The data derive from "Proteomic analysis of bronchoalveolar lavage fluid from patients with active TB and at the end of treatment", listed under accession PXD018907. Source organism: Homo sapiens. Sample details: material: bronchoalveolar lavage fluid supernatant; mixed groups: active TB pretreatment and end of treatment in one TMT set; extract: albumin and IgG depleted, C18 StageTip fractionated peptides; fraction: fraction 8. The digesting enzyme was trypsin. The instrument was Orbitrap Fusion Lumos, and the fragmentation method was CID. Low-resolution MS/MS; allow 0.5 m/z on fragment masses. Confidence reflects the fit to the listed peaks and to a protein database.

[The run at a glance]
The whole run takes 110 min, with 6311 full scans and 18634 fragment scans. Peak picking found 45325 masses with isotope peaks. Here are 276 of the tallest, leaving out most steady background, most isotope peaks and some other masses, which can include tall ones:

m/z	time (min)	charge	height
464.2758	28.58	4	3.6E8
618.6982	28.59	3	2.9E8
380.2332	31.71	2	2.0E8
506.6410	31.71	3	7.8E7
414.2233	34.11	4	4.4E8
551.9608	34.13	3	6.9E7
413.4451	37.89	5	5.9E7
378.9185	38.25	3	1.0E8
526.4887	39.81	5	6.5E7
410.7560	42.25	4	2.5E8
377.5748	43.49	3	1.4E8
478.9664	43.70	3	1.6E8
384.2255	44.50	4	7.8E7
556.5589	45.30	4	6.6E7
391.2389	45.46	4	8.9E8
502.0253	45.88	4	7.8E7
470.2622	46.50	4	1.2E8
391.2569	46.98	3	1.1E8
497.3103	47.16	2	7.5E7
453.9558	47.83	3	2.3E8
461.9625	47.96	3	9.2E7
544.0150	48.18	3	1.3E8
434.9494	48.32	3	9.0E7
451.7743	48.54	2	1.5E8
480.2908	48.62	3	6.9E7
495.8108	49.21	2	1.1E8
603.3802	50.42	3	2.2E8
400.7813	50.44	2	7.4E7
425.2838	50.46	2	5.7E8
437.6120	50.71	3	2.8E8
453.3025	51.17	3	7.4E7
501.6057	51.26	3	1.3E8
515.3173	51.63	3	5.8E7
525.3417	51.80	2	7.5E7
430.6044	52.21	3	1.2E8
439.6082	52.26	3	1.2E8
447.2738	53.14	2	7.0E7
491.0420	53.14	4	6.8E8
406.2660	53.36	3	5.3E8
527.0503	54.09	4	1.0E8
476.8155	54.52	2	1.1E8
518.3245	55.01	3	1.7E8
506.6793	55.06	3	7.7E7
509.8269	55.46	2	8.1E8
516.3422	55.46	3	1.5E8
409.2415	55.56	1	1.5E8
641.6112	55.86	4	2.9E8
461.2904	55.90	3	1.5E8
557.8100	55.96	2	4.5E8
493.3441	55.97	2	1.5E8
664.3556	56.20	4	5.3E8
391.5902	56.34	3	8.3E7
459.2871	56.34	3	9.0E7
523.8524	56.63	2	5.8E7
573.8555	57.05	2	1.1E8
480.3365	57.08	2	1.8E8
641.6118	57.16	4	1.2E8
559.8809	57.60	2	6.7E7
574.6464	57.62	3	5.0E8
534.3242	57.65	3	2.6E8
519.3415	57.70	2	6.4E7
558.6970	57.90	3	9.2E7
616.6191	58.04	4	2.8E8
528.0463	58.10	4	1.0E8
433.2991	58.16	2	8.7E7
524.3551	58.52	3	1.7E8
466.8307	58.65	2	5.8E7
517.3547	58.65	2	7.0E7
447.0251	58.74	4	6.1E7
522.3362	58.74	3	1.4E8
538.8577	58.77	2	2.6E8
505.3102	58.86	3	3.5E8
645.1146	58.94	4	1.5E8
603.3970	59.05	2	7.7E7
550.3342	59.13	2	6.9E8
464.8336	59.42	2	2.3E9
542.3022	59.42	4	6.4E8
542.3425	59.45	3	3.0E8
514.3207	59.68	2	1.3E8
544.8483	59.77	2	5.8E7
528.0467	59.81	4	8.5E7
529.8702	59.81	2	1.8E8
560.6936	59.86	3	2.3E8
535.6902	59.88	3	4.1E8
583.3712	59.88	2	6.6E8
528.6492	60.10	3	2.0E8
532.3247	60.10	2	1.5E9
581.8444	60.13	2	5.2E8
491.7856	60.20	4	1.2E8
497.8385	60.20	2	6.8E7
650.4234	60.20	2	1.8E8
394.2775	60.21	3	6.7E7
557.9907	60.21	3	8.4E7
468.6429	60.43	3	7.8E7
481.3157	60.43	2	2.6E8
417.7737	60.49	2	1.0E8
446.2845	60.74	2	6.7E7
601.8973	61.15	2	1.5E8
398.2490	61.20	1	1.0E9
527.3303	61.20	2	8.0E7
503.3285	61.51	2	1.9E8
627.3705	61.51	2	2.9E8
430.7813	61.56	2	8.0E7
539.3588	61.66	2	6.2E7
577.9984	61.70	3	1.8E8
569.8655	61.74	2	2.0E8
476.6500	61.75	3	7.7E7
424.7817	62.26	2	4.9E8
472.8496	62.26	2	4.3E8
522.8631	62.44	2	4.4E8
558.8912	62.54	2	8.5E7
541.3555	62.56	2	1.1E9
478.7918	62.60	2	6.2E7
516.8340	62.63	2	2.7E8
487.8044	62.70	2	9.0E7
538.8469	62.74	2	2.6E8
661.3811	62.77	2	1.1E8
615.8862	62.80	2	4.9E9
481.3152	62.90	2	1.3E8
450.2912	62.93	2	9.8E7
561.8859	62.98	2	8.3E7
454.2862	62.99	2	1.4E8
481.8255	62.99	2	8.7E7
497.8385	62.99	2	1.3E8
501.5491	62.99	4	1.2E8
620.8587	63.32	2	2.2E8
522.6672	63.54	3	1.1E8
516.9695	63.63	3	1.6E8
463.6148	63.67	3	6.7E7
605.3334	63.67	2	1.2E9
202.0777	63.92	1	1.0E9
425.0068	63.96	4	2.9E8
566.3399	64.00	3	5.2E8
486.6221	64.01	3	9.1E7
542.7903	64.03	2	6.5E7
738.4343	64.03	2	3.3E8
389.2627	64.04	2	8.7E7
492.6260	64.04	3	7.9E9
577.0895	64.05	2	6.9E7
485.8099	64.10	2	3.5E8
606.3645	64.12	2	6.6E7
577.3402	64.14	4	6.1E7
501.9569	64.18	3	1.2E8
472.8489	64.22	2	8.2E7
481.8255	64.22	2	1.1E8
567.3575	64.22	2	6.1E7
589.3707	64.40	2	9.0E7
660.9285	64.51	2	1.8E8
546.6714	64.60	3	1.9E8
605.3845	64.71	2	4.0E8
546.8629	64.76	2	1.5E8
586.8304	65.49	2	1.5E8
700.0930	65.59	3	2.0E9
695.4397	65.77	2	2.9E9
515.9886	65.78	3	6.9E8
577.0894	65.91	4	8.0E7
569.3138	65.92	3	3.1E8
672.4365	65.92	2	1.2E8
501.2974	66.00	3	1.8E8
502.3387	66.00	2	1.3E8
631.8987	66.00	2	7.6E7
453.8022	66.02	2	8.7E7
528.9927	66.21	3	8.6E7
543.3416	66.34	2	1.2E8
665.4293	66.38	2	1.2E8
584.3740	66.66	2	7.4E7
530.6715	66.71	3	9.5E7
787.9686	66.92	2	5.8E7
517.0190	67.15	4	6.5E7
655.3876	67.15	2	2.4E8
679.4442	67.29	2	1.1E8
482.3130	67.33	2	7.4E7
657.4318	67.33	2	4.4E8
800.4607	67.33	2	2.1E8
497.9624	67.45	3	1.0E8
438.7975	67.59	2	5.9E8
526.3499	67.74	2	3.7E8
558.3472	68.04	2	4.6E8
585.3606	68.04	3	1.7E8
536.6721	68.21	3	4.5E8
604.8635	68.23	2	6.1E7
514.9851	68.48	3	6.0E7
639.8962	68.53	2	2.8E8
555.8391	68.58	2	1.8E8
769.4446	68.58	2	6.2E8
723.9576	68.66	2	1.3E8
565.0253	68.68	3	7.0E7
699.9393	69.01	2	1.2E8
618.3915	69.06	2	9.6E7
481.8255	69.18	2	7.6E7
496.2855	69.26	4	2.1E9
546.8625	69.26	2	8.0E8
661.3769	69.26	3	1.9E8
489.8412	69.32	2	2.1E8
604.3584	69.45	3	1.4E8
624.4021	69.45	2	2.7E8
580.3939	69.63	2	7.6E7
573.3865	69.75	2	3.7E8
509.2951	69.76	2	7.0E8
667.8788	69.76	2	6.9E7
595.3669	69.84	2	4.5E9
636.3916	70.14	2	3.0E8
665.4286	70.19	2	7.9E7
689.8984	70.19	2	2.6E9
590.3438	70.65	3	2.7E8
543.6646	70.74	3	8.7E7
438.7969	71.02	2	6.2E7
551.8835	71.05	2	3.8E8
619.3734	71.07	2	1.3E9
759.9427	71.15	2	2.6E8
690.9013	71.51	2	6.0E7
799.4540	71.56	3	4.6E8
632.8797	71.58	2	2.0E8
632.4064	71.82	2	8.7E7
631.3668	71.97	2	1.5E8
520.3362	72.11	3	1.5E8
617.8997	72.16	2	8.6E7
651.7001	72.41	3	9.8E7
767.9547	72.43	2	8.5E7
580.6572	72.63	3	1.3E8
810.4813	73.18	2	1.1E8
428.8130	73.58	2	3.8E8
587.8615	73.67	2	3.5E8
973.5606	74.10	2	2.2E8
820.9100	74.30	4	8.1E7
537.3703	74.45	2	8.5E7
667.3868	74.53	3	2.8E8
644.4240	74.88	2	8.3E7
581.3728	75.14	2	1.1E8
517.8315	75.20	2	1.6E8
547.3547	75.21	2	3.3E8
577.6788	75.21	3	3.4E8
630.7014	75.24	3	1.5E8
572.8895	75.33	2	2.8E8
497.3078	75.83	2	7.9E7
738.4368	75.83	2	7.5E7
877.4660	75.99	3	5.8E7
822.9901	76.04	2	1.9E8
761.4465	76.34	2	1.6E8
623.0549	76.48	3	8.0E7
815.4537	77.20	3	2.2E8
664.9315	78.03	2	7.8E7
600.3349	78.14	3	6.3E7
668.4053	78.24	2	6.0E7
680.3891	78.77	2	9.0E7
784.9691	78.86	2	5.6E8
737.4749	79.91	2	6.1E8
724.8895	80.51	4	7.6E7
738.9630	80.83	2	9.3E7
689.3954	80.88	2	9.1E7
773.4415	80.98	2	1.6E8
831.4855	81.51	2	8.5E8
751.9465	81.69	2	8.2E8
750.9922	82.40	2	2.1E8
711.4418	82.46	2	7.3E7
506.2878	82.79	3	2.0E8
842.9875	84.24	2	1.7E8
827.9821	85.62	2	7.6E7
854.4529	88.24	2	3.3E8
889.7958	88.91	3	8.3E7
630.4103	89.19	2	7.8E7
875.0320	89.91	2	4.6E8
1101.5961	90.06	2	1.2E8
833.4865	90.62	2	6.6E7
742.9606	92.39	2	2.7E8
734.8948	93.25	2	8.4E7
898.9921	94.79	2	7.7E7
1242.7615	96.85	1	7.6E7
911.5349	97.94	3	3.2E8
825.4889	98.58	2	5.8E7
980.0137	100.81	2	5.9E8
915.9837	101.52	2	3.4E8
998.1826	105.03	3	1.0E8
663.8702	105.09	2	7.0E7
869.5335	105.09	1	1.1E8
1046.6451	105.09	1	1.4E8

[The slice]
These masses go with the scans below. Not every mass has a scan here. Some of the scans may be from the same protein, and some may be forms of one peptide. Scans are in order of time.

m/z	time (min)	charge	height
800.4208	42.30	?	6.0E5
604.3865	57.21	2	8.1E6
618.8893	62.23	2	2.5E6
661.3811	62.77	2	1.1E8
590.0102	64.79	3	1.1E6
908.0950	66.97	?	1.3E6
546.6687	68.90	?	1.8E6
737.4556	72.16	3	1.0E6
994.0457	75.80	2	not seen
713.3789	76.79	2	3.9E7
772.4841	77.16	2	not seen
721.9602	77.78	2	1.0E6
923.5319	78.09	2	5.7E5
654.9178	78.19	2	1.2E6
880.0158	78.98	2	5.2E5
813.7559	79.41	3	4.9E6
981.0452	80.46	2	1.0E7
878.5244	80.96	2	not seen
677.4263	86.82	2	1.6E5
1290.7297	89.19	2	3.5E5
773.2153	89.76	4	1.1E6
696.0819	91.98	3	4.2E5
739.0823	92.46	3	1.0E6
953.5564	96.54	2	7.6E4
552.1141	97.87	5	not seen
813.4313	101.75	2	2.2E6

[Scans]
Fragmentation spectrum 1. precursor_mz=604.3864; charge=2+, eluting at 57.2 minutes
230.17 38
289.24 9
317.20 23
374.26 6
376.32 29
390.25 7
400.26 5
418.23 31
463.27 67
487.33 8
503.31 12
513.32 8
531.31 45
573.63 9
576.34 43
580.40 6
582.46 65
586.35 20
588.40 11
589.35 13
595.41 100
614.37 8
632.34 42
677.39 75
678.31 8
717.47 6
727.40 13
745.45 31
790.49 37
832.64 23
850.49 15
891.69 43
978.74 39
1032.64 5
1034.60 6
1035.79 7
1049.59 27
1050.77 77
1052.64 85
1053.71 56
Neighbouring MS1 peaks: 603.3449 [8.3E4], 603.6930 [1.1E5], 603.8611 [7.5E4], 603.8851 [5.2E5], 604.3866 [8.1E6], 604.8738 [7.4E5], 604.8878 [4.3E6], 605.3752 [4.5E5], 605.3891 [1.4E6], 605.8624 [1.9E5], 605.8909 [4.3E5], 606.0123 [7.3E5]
Candidates:
* (tmt)-STLTLSK(tmt) - secure
Assigned peaks: a1 289.24 | b1 317.20 | y1 376.32 | a2 390.25 | b2-H2O 400.26 | b2 418.23 | y2 463.27 | a3 503.31 | b3-H2O 513.32 | b3 531.31 | y3 576.34 | p-H2O²⁺ 595.41 | b4-H2O 614.37 | b4 632.34 | y4 677.39 | y4 M+1 678.31 | a5 717.47 | b5-H2O 727.40 | b5 745.45 | y5 790.49 | b6 832.64 | y6 891.69

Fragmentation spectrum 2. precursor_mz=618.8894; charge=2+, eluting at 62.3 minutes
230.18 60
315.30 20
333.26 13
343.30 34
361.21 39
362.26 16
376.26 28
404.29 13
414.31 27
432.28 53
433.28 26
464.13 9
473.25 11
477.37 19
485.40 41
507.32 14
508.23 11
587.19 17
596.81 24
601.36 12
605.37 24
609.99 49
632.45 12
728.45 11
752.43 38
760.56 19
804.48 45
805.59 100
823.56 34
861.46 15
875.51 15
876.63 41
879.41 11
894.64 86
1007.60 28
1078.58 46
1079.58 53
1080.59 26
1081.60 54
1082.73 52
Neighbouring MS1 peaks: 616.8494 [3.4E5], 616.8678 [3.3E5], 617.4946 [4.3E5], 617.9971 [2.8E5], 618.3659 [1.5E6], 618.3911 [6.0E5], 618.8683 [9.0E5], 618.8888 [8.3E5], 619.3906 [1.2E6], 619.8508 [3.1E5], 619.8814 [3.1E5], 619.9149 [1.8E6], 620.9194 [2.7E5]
Candidates:
* (tmt)-IAAFQTK(tmt) - secure
Assigned peaks: a1 315.30 | b1 343.30 | y1 376.26 | b2 414.31 | y2 477.37 | b3 485.40 | y3 605.37 | p-H2O²⁺ 609.99 | b4 632.45 | y4 752.43 | b5 760.56 | y5 823.56 | b6 861.46 | y6 894.64

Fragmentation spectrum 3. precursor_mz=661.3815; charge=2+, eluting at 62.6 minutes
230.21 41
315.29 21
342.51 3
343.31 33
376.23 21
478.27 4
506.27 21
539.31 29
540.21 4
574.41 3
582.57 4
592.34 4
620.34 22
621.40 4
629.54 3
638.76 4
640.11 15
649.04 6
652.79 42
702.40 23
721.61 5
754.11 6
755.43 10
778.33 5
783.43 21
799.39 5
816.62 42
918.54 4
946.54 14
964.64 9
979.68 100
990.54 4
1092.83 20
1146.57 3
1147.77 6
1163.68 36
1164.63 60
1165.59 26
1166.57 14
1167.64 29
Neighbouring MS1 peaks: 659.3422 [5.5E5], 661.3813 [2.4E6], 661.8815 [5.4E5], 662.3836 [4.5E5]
Candidates: none found

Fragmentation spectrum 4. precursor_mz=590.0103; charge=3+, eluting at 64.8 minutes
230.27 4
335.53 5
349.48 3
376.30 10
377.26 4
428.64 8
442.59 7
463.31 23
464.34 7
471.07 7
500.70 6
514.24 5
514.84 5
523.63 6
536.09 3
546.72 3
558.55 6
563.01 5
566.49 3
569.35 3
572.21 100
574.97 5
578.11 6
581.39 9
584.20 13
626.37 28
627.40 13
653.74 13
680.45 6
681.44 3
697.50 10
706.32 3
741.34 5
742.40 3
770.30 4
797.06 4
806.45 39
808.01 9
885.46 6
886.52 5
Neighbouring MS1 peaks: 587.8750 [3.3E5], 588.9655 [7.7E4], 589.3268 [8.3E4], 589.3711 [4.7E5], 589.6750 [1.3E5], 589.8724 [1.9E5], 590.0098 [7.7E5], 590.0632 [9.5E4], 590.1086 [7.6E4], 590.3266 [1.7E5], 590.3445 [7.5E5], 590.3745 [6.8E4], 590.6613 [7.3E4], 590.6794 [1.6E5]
Candidates:
* (tmt)-RVVLWGSDYSK(tmt) - secure
Assigned peaks: y1 376.30 | y1 M+1 377.26 | y2 463.31 | y2 M+1 464.34 | b7²⁺ 514.24 | b3-H2O 566.49 | b8²⁺ 572.21 | y3 626.37 | y3 M+1 627.40 | b9²⁺ 653.74 | b4-NH3 680.45 | b4-NH3 M+1 681.44 | b4 697.50 | y4 741.34 | y4 M+1 742.40 | y6 885.46 | y6 M+1 886.52

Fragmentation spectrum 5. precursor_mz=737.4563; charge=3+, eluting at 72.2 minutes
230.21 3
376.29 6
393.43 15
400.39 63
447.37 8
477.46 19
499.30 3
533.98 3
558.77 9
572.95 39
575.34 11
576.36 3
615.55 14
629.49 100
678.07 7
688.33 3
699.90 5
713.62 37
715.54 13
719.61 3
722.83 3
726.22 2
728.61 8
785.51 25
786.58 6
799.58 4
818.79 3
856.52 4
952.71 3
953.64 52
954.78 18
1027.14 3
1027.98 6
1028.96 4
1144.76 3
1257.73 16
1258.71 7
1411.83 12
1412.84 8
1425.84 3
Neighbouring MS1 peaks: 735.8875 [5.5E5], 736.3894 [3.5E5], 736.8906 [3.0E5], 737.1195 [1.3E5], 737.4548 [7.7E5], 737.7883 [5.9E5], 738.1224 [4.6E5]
Candidates:
* (tmt)-PK(tmt)DPTFIPAPIQAK(tmt) - secure
Assigned peaks: y1 376.29 | y5²⁺ 393.43 | b3²⁺ 400.39 | y2 447.37 | y7²⁺ 477.46 | b5²⁺ 499.30 | y8²⁺ 533.98 | b6²⁺ 572.95 | y3 575.34 | y3 M+1 576.36 | b7²⁺ 629.49 | b8²⁺ 678.07 | y4 688.33 | b9²⁺ 713.62 | y5 785.51 | y5 M+1 786.58 | b3 799.58 | b11²⁺ 818.79 | y6 856.52 | y7 953.64 | y7 M+1 954.78 | b6 1144.76 | b7 1257.73 | b7 M+1 1258.71 | y11 1411.83 | y11 M+1 1412.84 | b9 1425.84

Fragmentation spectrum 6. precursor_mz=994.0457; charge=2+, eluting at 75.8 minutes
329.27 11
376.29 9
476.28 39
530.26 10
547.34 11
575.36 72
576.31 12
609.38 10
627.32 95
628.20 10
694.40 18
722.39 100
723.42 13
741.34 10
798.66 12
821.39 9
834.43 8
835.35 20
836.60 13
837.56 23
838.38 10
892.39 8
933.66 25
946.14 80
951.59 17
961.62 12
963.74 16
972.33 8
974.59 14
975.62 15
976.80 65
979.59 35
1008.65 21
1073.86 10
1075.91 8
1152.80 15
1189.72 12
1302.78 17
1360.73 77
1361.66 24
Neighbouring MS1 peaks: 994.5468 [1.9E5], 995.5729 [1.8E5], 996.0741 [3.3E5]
Candidates:
* (tmt)-FC(cam)GQLGSPLGNPPGK(tmt) - secure
Assigned peaks: y1 376.29 | y3 530.26 | y4-H2O 609.38 | y4 627.32 | y4 M+1 628.20 | a4 694.40 | b4 722.39 | b4 M+1 723.42 | y5 741.34 | y6 798.66 | b5 835.35 | b6 892.39 | b7-H2O 961.62 | b7 979.59 | y8 1008.65 | y10 1152.80 | b9 1189.72 | b11 1360.73 | b11 M+1 1361.66

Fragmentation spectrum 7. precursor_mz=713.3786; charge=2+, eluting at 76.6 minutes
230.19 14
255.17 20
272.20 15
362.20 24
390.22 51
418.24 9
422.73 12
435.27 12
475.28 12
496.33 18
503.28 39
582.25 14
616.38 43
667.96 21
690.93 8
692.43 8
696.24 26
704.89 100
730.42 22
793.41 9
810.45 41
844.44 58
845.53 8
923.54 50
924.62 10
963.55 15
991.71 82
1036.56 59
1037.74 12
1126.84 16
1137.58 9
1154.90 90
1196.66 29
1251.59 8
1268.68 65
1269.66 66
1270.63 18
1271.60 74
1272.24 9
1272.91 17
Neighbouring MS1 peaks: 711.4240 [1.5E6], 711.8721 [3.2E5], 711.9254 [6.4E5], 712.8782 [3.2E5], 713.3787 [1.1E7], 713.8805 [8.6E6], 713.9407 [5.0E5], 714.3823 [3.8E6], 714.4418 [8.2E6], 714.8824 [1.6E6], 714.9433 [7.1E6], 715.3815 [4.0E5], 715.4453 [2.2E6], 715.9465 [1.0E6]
Candidates:
* (tmt)-C(cam)LLNNFYPR - secure
Assigned peaks: y2-NH3 255.17 | y2 272.20 | a1 362.20 | b1 390.22 | y3-NH3 418.24 | y3 435.27 | a2 475.28 | b2 503.28 | y4 582.25 | b3 616.38 | y5 696.24 | b4 730.42 | y6-NH3 793.41 | y6 810.45 | b5 844.44 | b5 M+1 845.53 | y7 923.54 | y7 M+1 924.62 | a6 963.55 | b6 991.71 | y8 1036.56 | y8 M+1 1037.74 | b7-NH3 1137.58 | b8 1251.59

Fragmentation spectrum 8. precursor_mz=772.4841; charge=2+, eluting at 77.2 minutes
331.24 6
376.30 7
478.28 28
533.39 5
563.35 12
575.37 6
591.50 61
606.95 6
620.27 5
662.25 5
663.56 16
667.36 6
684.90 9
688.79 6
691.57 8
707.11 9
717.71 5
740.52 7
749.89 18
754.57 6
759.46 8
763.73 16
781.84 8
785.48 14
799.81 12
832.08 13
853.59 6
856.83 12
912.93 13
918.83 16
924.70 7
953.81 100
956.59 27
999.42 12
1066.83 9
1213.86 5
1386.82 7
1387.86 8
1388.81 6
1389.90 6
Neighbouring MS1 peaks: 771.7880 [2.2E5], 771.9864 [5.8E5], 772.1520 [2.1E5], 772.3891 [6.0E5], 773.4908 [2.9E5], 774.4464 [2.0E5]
Compared with scan 5, this peptide measures about 666.39 Da lighter. Recurring here: scan 5's y1, y3, y5 and y7. Shifted by that mass: scan 5's b6 to 478.28 (b2 here), b7 to 591.50 (b3 here), b9 to 759.46 (b5 here).
Candidates:
* (tmt)-TFIPAPIQAK(tmt) - secure
Assigned peaks: b1 331.24 | y1 376.30 | b2 478.28 | a3 563.35 | y3 575.37 | b3 591.50 | b5 759.46 | p-H2O²⁺ 763.73 | y5 785.48 | y6 or b6 856.83 | y7 953.81 | y8 1066.83 | y9 1213.86

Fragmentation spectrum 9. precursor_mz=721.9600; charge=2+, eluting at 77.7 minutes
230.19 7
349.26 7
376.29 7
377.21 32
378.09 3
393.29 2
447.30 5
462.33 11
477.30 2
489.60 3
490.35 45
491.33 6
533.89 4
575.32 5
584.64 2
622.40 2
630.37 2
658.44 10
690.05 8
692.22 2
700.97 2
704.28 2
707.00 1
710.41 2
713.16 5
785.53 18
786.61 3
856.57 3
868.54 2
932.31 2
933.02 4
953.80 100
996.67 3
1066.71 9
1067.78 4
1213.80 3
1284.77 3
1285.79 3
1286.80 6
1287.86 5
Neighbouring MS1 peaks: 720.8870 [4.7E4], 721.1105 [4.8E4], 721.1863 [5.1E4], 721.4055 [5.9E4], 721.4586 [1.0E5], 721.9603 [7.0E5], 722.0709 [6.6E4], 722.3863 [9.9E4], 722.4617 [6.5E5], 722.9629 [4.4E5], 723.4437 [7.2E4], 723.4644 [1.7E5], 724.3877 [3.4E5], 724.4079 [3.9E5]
Compared with scan 8, the neutral mass is about 101.05 Da lighter. Shared peaks include that scan's y1, y3, y5, y7 and y8. Shifted by that mass: scan 8's b2 to 377.21 (b1 here), b3 to 490.35 (b2 here), b5 to 658.44 (b4 here).
Candidates:
* (tmt)-FIPAPIQAK(tmt) - secure
Assigned peaks: a1 349.26 | y1 376.29 | b1 377.21 | b1 M+1 378.09 | y2 447.30 | a2 462.33 | y7²⁺ 477.30 | b2 490.35 | b2 M+1 491.33 | y8²⁺ 533.89 | y3 575.32 | b4 658.44 | p-H2O²⁺ 713.16 | y5 785.53 | y5 M+1 786.61 | y6 856.57 | b6 868.54 | y7 953.80 | b7 996.67 | y8 1066.71

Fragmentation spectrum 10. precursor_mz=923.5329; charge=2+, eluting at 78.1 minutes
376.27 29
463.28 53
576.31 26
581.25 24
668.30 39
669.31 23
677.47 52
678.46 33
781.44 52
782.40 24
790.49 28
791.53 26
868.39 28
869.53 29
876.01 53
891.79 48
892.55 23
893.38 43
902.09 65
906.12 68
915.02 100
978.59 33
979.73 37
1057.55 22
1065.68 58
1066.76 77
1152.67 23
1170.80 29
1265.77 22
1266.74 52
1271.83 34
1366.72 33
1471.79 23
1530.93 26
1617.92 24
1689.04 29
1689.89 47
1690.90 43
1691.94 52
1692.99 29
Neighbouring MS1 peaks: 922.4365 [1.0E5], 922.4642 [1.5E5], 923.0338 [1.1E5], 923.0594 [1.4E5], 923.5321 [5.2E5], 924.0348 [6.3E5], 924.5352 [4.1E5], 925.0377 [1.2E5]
Against scan 1, the neutral mass is about 638.29 Da heavier. Recurring here: that scan's y1, y2, y3, y4 and y5.
Candidates:
* (tmt)-STYSLSSTLTLSK(tmt) - secure
Assigned peaks: y1 376.27 | y2 463.28 | y3 576.31 | b3 581.25 | b4 668.30 | y4 677.47 | b5 781.44 | b5 M+1 782.40 | y5 790.49 | b6 868.39 | p-H2O²⁺ 915.02 | y7 978.59 | y8 1065.68 | y10 1265.77

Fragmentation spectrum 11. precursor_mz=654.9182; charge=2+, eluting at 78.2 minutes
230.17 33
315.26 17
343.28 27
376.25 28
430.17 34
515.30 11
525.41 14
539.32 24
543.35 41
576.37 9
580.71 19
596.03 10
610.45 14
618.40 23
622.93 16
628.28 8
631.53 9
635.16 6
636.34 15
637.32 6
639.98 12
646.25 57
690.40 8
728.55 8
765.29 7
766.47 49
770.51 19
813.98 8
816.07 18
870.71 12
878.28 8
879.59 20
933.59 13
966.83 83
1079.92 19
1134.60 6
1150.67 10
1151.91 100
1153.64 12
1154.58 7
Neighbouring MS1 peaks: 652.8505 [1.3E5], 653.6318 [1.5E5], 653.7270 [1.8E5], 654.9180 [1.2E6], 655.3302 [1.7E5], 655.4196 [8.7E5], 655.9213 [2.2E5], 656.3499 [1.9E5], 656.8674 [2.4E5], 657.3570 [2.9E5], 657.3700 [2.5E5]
Candidates:
* (tmt)-ISILNYK(tmt) - probable
Assigned peaks: a1 315.26 | b1 343.28 | y1 376.25 | b2 430.17 | a3 515.30 | b3-H2O 525.41 | y2 539.32 | b3 543.35 | y3-NH3 636.34 | y3-NH3 M+1 637.32 | p-H2O²⁺ 646.25 | y4 766.47 | b5 770.51 | y5 879.59 | b6 933.59 | y6 966.83

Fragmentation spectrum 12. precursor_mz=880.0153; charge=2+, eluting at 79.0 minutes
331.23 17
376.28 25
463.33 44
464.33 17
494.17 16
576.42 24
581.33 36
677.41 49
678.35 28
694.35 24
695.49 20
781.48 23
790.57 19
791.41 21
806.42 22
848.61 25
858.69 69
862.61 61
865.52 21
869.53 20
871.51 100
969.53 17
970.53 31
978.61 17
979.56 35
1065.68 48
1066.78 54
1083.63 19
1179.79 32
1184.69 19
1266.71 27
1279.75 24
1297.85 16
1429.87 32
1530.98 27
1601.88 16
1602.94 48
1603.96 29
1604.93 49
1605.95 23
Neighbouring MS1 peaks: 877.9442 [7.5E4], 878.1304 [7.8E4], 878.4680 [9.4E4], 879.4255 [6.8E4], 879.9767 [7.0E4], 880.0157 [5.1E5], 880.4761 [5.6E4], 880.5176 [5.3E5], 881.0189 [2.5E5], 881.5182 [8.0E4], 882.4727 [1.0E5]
Against scan 10, this peptide measures about 87.04 Da lighter. Recurring here: that scan's y1, y2, y3, y4, y5, y7 and y8. Shifted by that mass: that scan's b3 to 494.17 (b2 here), b4 to 581.33 (b3 here), b5 to 694.35 (b4 here), b6 to 781.48 (b5 here).
Candidates:
* (tmt)-TYSLSSTLTLSK(tmt) - secure
Assigned peaks: b1 331.23 | y1 376.28 | y2 463.33 | y2 M+1 464.33 | b2 494.17 | y3 576.42 | b3 581.33 | y4 677.41 | y4 M+1 678.35 | b4 694.35 | b5 781.48 | y5 790.57 | p-H2O²⁺ 871.51 | b7 969.53 | y7 978.61 | y8 1065.68 | b10-NH3 1279.75

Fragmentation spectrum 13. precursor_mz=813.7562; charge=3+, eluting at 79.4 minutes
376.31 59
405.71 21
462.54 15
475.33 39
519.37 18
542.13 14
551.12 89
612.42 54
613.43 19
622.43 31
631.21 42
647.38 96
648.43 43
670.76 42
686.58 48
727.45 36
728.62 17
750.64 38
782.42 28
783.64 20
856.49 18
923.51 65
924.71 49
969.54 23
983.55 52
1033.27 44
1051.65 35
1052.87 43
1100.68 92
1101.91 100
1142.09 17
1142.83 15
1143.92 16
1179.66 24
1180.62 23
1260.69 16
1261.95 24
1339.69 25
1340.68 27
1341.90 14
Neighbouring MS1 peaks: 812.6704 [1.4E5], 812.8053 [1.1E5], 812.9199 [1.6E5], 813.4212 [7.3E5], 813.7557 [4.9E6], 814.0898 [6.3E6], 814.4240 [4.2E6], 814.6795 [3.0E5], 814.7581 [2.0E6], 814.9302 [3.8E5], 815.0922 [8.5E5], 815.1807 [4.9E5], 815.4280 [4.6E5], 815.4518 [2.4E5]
Candidates:
* (tmt)-AFAQYLQQC(cam)PFEDHVK(tmt) - secure
Assigned peaks: y1 376.31 | b5²⁺ 405.71 | b6²⁺ 462.54 | y2 475.33 | b3 519.37 | y7²⁺ 551.12 | y3 612.42 | y3 M+1 613.43 | y8²⁺ 631.21 | b4 647.38 | b4 M+1 648.43 | b9²⁺ 670.76 | y4 727.45 | y4 M+1 728.62 | a5 782.42 | y5 856.49 | b6 923.51 | b7 1051.65 | y7 1100.68 | b8 1179.66 | y8 1260.69 | b9 1339.69

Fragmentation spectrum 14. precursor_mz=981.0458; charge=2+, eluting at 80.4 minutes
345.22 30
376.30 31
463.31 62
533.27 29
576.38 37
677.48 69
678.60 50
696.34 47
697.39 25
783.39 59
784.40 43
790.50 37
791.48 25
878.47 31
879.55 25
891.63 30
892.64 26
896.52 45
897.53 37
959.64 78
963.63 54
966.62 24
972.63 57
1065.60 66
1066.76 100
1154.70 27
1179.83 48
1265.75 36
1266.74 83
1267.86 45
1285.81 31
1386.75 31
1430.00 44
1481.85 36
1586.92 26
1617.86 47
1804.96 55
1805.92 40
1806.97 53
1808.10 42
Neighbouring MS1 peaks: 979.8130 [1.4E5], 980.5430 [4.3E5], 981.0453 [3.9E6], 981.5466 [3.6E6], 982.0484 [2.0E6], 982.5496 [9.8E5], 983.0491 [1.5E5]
Against scan 10, this peptide measures about 115.03 Da heavier. The peaks in common include scan 10's y1, y2, y3, y4, y5, y8 and y10. Shifted by that mass: that scan's b3 to 696.34 (b4 here), b4 to 783.39 (b5 here), b5 to 896.52 (b6 here).
Candidates:
* (tmt)-DSTYSLSSTLTLSK(tmt) - secure
Assigned peaks: b1 345.22 | y1 376.30 | y2 463.31 | b3 533.27 | y3 576.38 | y4 677.48 | b4 696.34 | b4 M+1 697.39 | b5 783.39 | y5 790.50 | b6-H2O 878.47 | y6 891.63 | b6 896.52 | y8 1065.60 | y10 1265.75

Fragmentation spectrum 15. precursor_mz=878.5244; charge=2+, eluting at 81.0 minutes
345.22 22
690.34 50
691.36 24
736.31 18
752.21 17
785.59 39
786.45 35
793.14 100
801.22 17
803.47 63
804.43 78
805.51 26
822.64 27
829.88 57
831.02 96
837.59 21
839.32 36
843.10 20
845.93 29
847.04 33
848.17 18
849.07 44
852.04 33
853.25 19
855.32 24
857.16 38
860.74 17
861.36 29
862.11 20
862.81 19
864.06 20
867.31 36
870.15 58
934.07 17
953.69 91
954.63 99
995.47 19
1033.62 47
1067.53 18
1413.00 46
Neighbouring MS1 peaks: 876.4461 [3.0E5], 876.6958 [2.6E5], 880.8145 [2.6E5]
Against scan 8, the neutral mass is about 212.08 Da heavier. The peaks in common include scan 8's y5 and y7. Shifted by that mass: scan 8's b2 to 690.34 (b4 here), b3 to 803.47 (b5 here).
Candidates:
* (tmt)-DPTFIPAPIQAK(tmt) - probable
Assigned peaks: b1 345.22 | b4 690.34 | b4 M+1 691.36 | y5 785.59 | b5 803.47 | y7 953.69

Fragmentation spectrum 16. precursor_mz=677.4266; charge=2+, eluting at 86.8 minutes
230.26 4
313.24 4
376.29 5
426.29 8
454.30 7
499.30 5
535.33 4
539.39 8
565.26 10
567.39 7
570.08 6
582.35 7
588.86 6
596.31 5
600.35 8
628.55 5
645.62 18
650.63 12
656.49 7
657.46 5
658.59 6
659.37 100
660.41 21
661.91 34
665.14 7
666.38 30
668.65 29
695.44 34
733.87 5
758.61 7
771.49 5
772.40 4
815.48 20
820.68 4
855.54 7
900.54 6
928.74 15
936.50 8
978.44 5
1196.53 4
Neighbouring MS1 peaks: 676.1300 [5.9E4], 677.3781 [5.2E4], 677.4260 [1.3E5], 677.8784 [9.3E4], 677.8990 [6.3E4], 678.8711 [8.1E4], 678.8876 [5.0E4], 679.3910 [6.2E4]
Candidates:
* LQAILGVPWK(tmt) - secure
Assigned peaks: b3 313.24 | y1 376.29 | b4 426.29 | b5 539.39 | b6 596.31 | y3 659.37 | y3 M+1 660.41 | p-H2O²⁺ 668.65 | b7 695.44 | y4 758.61 | y5 815.48 | y6 928.74 | b9 978.44

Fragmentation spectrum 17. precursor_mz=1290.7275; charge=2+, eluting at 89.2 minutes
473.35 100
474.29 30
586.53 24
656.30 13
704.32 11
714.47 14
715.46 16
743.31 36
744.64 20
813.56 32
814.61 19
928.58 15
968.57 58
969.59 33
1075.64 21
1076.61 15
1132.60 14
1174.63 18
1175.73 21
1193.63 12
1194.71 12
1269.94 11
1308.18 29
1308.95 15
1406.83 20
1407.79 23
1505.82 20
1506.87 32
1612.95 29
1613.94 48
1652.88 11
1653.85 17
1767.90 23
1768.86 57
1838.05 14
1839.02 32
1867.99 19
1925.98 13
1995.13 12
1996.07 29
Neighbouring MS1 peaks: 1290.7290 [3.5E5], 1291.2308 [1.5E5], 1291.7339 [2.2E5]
Candidates:
* (tmt)-VVNNSPQPQNVVFDVQIPK(tmt) - secure
Assigned peaks: y2 473.35 | y2 M+1 474.29 | y3 586.53 | b4 656.30 | y4 714.47 | a5 715.46 | b5 743.31 | y5 813.56 | y5 M+1 814.61 | y6 928.58 | b7 968.57 | b7 M+1 969.59 | y7 1075.64 | y7 M+1 1076.61 | y8 1174.63 | b9-H2O 1175.73 | b9 1193.63 | b11 1406.83 | b12 1505.82 | y12 1612.95 | b13 1652.88 | b14 1767.90 | y14 1838.05 | a15 1839.02 | b16 1995.13

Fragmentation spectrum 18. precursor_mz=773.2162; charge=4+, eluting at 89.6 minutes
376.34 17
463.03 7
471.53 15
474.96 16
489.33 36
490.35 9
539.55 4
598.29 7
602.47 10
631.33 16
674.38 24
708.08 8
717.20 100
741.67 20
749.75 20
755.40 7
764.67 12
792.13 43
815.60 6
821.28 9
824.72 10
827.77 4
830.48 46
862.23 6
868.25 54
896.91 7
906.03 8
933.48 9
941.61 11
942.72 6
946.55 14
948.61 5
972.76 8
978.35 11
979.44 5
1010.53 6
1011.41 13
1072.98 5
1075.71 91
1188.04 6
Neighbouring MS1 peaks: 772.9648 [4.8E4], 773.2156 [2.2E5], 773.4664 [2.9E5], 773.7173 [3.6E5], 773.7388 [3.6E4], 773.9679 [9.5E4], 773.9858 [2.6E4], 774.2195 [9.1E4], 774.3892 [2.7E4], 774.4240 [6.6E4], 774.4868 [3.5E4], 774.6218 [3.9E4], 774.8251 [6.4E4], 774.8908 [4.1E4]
Candidates:
* (tmt)-K(tmt)VFDEFK(tmt)PLVEEPQNLIK(tmt) - secure
Assigned peaks: y1 376.34 | y6²⁺ or y2-H2O 471.53 | b4²⁺ 474.96 | y2 489.33 | y2 M+1 490.35 | b5²⁺ 539.55 | b9³⁺ 598.29 | y3 602.47 | b10³⁺ 631.33 | b11³⁺ 674.38 | b12³⁺ 717.20 | b13³⁺ 749.75 | b3-H2O 815.60 | b15³⁺ 830.48 | b16³⁺ 868.25 | b9²⁺ 896.91 | y12²⁺ 933.48 | y6 941.61 | y6 M+1 942.72 | b10²⁺ 946.55 | b4 948.61 | b11²⁺ 1010.53 | b14²⁺ 1188.04

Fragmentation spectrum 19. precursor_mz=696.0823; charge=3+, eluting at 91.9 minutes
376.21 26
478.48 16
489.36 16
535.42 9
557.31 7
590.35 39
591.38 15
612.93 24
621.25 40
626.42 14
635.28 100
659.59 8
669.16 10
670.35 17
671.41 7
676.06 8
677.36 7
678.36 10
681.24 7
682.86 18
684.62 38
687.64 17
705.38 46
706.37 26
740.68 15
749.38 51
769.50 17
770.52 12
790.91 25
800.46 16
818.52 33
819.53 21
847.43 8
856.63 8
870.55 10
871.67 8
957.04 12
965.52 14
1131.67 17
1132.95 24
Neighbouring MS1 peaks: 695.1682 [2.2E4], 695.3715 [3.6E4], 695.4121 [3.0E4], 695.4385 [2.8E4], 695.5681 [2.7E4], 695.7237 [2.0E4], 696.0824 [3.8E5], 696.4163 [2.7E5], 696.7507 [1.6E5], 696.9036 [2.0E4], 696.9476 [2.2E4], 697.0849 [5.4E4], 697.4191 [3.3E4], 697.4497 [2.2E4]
Candidates:
* (tmt)-DVLLVTFNHLDTIK(tmt) - secure
Assigned peaks: y1 376.21 | y6²⁺ 478.48 | y2 489.36 | y7²⁺ 535.42 | b3 557.31 | y3 590.35 | y3 M+1 591.38 | b9²⁺ 635.28 | y9²⁺ 659.59 | b4 670.35 | b4 M+1 671.41 | b10-NH3²⁺ or b10-H2O²⁺ 682.86 | y4 705.38 | y4 M+1 706.37 | b11²⁺ 749.38 | b5 769.50 | b12-NH3²⁺ or b12-H2O²⁺ 790.91 | y5-H2O 800.46 | y5 818.52 | y5 M+1 819.53 | b13-NH3²⁺ or b13-H2O²⁺ 847.43 | b6 870.55 | b8 1131.67

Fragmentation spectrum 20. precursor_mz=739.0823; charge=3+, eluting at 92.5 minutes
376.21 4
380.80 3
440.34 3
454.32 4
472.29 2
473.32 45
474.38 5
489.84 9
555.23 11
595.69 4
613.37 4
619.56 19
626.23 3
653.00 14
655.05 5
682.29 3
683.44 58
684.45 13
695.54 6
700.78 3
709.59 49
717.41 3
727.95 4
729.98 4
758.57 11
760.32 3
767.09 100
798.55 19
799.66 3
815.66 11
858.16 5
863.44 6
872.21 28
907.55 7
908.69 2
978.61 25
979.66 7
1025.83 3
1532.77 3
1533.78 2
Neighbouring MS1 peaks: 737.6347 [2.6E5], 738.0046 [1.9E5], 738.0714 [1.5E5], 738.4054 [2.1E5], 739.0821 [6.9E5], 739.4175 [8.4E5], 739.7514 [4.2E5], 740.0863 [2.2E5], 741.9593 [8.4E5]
Candidates:
* (tmt)-FVHFFAPDNLDPIPK(tmt) - secure
Assigned peaks: y1 376.21 | b4²⁺ 380.80 | b5²⁺ 454.32 | y2 473.32 | y2 M+1 474.38 | b6²⁺ 489.84 | b8²⁺ 595.69 | b3 613.37 | y9²⁺ 619.56 | b9²⁺ 653.00 | y10²⁺ 655.05 | y4 683.44 | y4 M+1 684.45 | b10²⁺ 709.59 | b4 760.32 | b11²⁺ 767.09 | y5 798.55 | y5 M+1 799.66 | b12²⁺ 815.66 | b13²⁺ 872.21 | b5 907.55 | b5 M+1 908.69 | b6 978.61 | b6 M+1 979.66 | b11 1532.77 | b11 M+1 1533.78

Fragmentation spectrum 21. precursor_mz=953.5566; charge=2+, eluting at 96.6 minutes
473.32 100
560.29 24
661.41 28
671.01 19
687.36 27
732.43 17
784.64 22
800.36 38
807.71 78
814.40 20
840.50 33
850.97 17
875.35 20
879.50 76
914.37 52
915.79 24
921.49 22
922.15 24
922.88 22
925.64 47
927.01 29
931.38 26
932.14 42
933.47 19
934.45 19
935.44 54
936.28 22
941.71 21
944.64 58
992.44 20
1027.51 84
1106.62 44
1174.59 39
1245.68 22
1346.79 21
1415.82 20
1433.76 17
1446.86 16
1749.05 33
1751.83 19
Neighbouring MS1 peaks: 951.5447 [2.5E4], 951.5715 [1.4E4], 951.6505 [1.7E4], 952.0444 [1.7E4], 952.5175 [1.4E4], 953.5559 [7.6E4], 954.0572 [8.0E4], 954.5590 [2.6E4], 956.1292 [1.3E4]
Candidates:
* (tmt)-TENLLNIFATSPK(tmt) - secure
Assigned peaks: y2 473.32 | y3 560.29 | y4 661.41 | b4 687.36 | y5 732.43 | b5 800.36 | y6 879.50 | b6 914.37 | p-H2O²⁺ 944.64 | y7 992.44 | b7 1027.51 | y8 1106.62 | b8 1174.59 | b9 1245.68 | b10 1346.79 | b11-H2O 1415.82 | b11 1433.76 | y11 1446.86

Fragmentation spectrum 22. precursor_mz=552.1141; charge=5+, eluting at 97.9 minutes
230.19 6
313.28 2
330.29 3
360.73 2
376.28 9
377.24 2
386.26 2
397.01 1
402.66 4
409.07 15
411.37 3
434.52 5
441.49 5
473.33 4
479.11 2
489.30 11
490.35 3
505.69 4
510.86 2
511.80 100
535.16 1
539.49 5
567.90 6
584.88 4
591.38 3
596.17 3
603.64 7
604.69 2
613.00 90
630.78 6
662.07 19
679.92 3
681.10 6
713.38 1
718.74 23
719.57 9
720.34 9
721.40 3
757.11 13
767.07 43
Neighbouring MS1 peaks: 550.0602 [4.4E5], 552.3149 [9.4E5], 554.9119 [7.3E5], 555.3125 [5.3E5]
Candidates: none found

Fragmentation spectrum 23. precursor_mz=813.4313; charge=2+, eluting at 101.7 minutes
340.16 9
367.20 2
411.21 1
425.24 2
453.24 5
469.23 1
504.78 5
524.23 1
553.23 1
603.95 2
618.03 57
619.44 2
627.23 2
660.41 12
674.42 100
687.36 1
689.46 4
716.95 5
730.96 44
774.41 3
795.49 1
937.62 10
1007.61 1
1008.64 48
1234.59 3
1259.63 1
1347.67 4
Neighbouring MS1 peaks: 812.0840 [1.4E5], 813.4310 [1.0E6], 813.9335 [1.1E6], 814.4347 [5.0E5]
Candidates:
* (tmt)-HPYFYAPELLF - secure
Assigned peaks: b1 367.20 | b6²⁺ 504.78 | b8²⁺ 618.03 | b9²⁺ 674.42 | y6 689.46 | b10²⁺ 730.96 | b4 774.41 | b5 937.62 | b6 1008.64 | b8 1234.59 | b9 1347.67

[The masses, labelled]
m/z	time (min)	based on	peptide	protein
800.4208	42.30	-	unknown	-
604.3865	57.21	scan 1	(tmt)-STLTLSK(tmt)	IGKC (or a close relative)
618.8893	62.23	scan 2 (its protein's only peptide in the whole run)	(tmt)-IAAFQTK(tmt)	HEG1 (rests on one peptide)
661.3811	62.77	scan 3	unknown	-
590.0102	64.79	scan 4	(tmt)-RVVLWGSDYSK(tmt)	EML2
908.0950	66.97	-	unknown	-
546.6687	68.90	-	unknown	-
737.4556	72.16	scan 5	(tmt)-PK(tmt)DPTFIPAPIQAK(tmt)	AGT
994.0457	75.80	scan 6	(tmt)-FC(cam)GQLGSPLGNPPGK(tmt)	C1R
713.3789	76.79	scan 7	(tmt)-C(cam)LLNNFYPR	IGKC (or a close relative)
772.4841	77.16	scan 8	(tmt)-TFIPAPIQAK(tmt)	AGT
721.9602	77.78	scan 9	(tmt)-FIPAPIQAK(tmt)	AGT
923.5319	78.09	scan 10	(tmt)-STYSLSSTLTLSK(tmt)	IGKC (or a close relative)
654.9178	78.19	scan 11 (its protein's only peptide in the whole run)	(tmt)-ISILNYK(tmt)	CST5 (rests on one peptide)
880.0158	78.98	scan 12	(tmt)-TYSLSSTLTLSK(tmt)	IGKC (or a close relative)
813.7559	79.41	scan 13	(tmt)-AFAQYLQQC(cam)PFEDHVK(tmt)	ALB
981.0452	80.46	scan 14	(tmt)-DSTYSLSSTLTLSK(tmt)	IGKC (or a close relative)
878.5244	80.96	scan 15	(tmt)-DPTFIPAPIQAK(tmt)	AGT
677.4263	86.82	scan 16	LQAILGVPWK(tmt)	AGT
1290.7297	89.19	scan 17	(tmt)-VVNNSPQPQNVVFDVQIPK(tmt)	ITIH2
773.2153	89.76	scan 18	(tmt)-K(tmt)VFDEFK(tmt)PLVEEPQNLIK(tmt)	ALB
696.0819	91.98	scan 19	(tmt)-DVLLVTFNHLDTIK(tmt)	OSCP1
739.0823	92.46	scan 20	(tmt)-FVHFFAPDNLDPIPK(tmt)	ITIH2
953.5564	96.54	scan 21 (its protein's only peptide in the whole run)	(tmt)-TENLLNIFATSPK(tmt)	ABCA13 (rests on one peptide)
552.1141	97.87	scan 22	unknown	-
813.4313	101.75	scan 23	(tmt)-HPYFYAPELLF	ALB

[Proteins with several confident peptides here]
- Scans 1, 7, 10, 12 and 14: 5 peptides of Immunoglobulin kappa constant (IGKC, P01834). These scans cover residues 27-35 and 63-76 of its 107 residues. Each could also come from a close relative.
- Scans 5, 8, 9, 15 and 16: 5 peptides of Angiotensinogen (AGT, P01019). These scans cover residues 53-66 and 149-158 of its 476 residues.
- Scans 13, 18 and 23: 3 peptides of Albumin (ALB, P02768). These scans cover residues 50-65, 170-180 and 396-413 of its 609 residues.
- Scans 17 and 20: 2 peptides of Inter-alpha-trypsin inhibitor heavy chain H2 (ITIH2, P19823). These scans cover residues 94-112 and 295-309 of its 946 residues.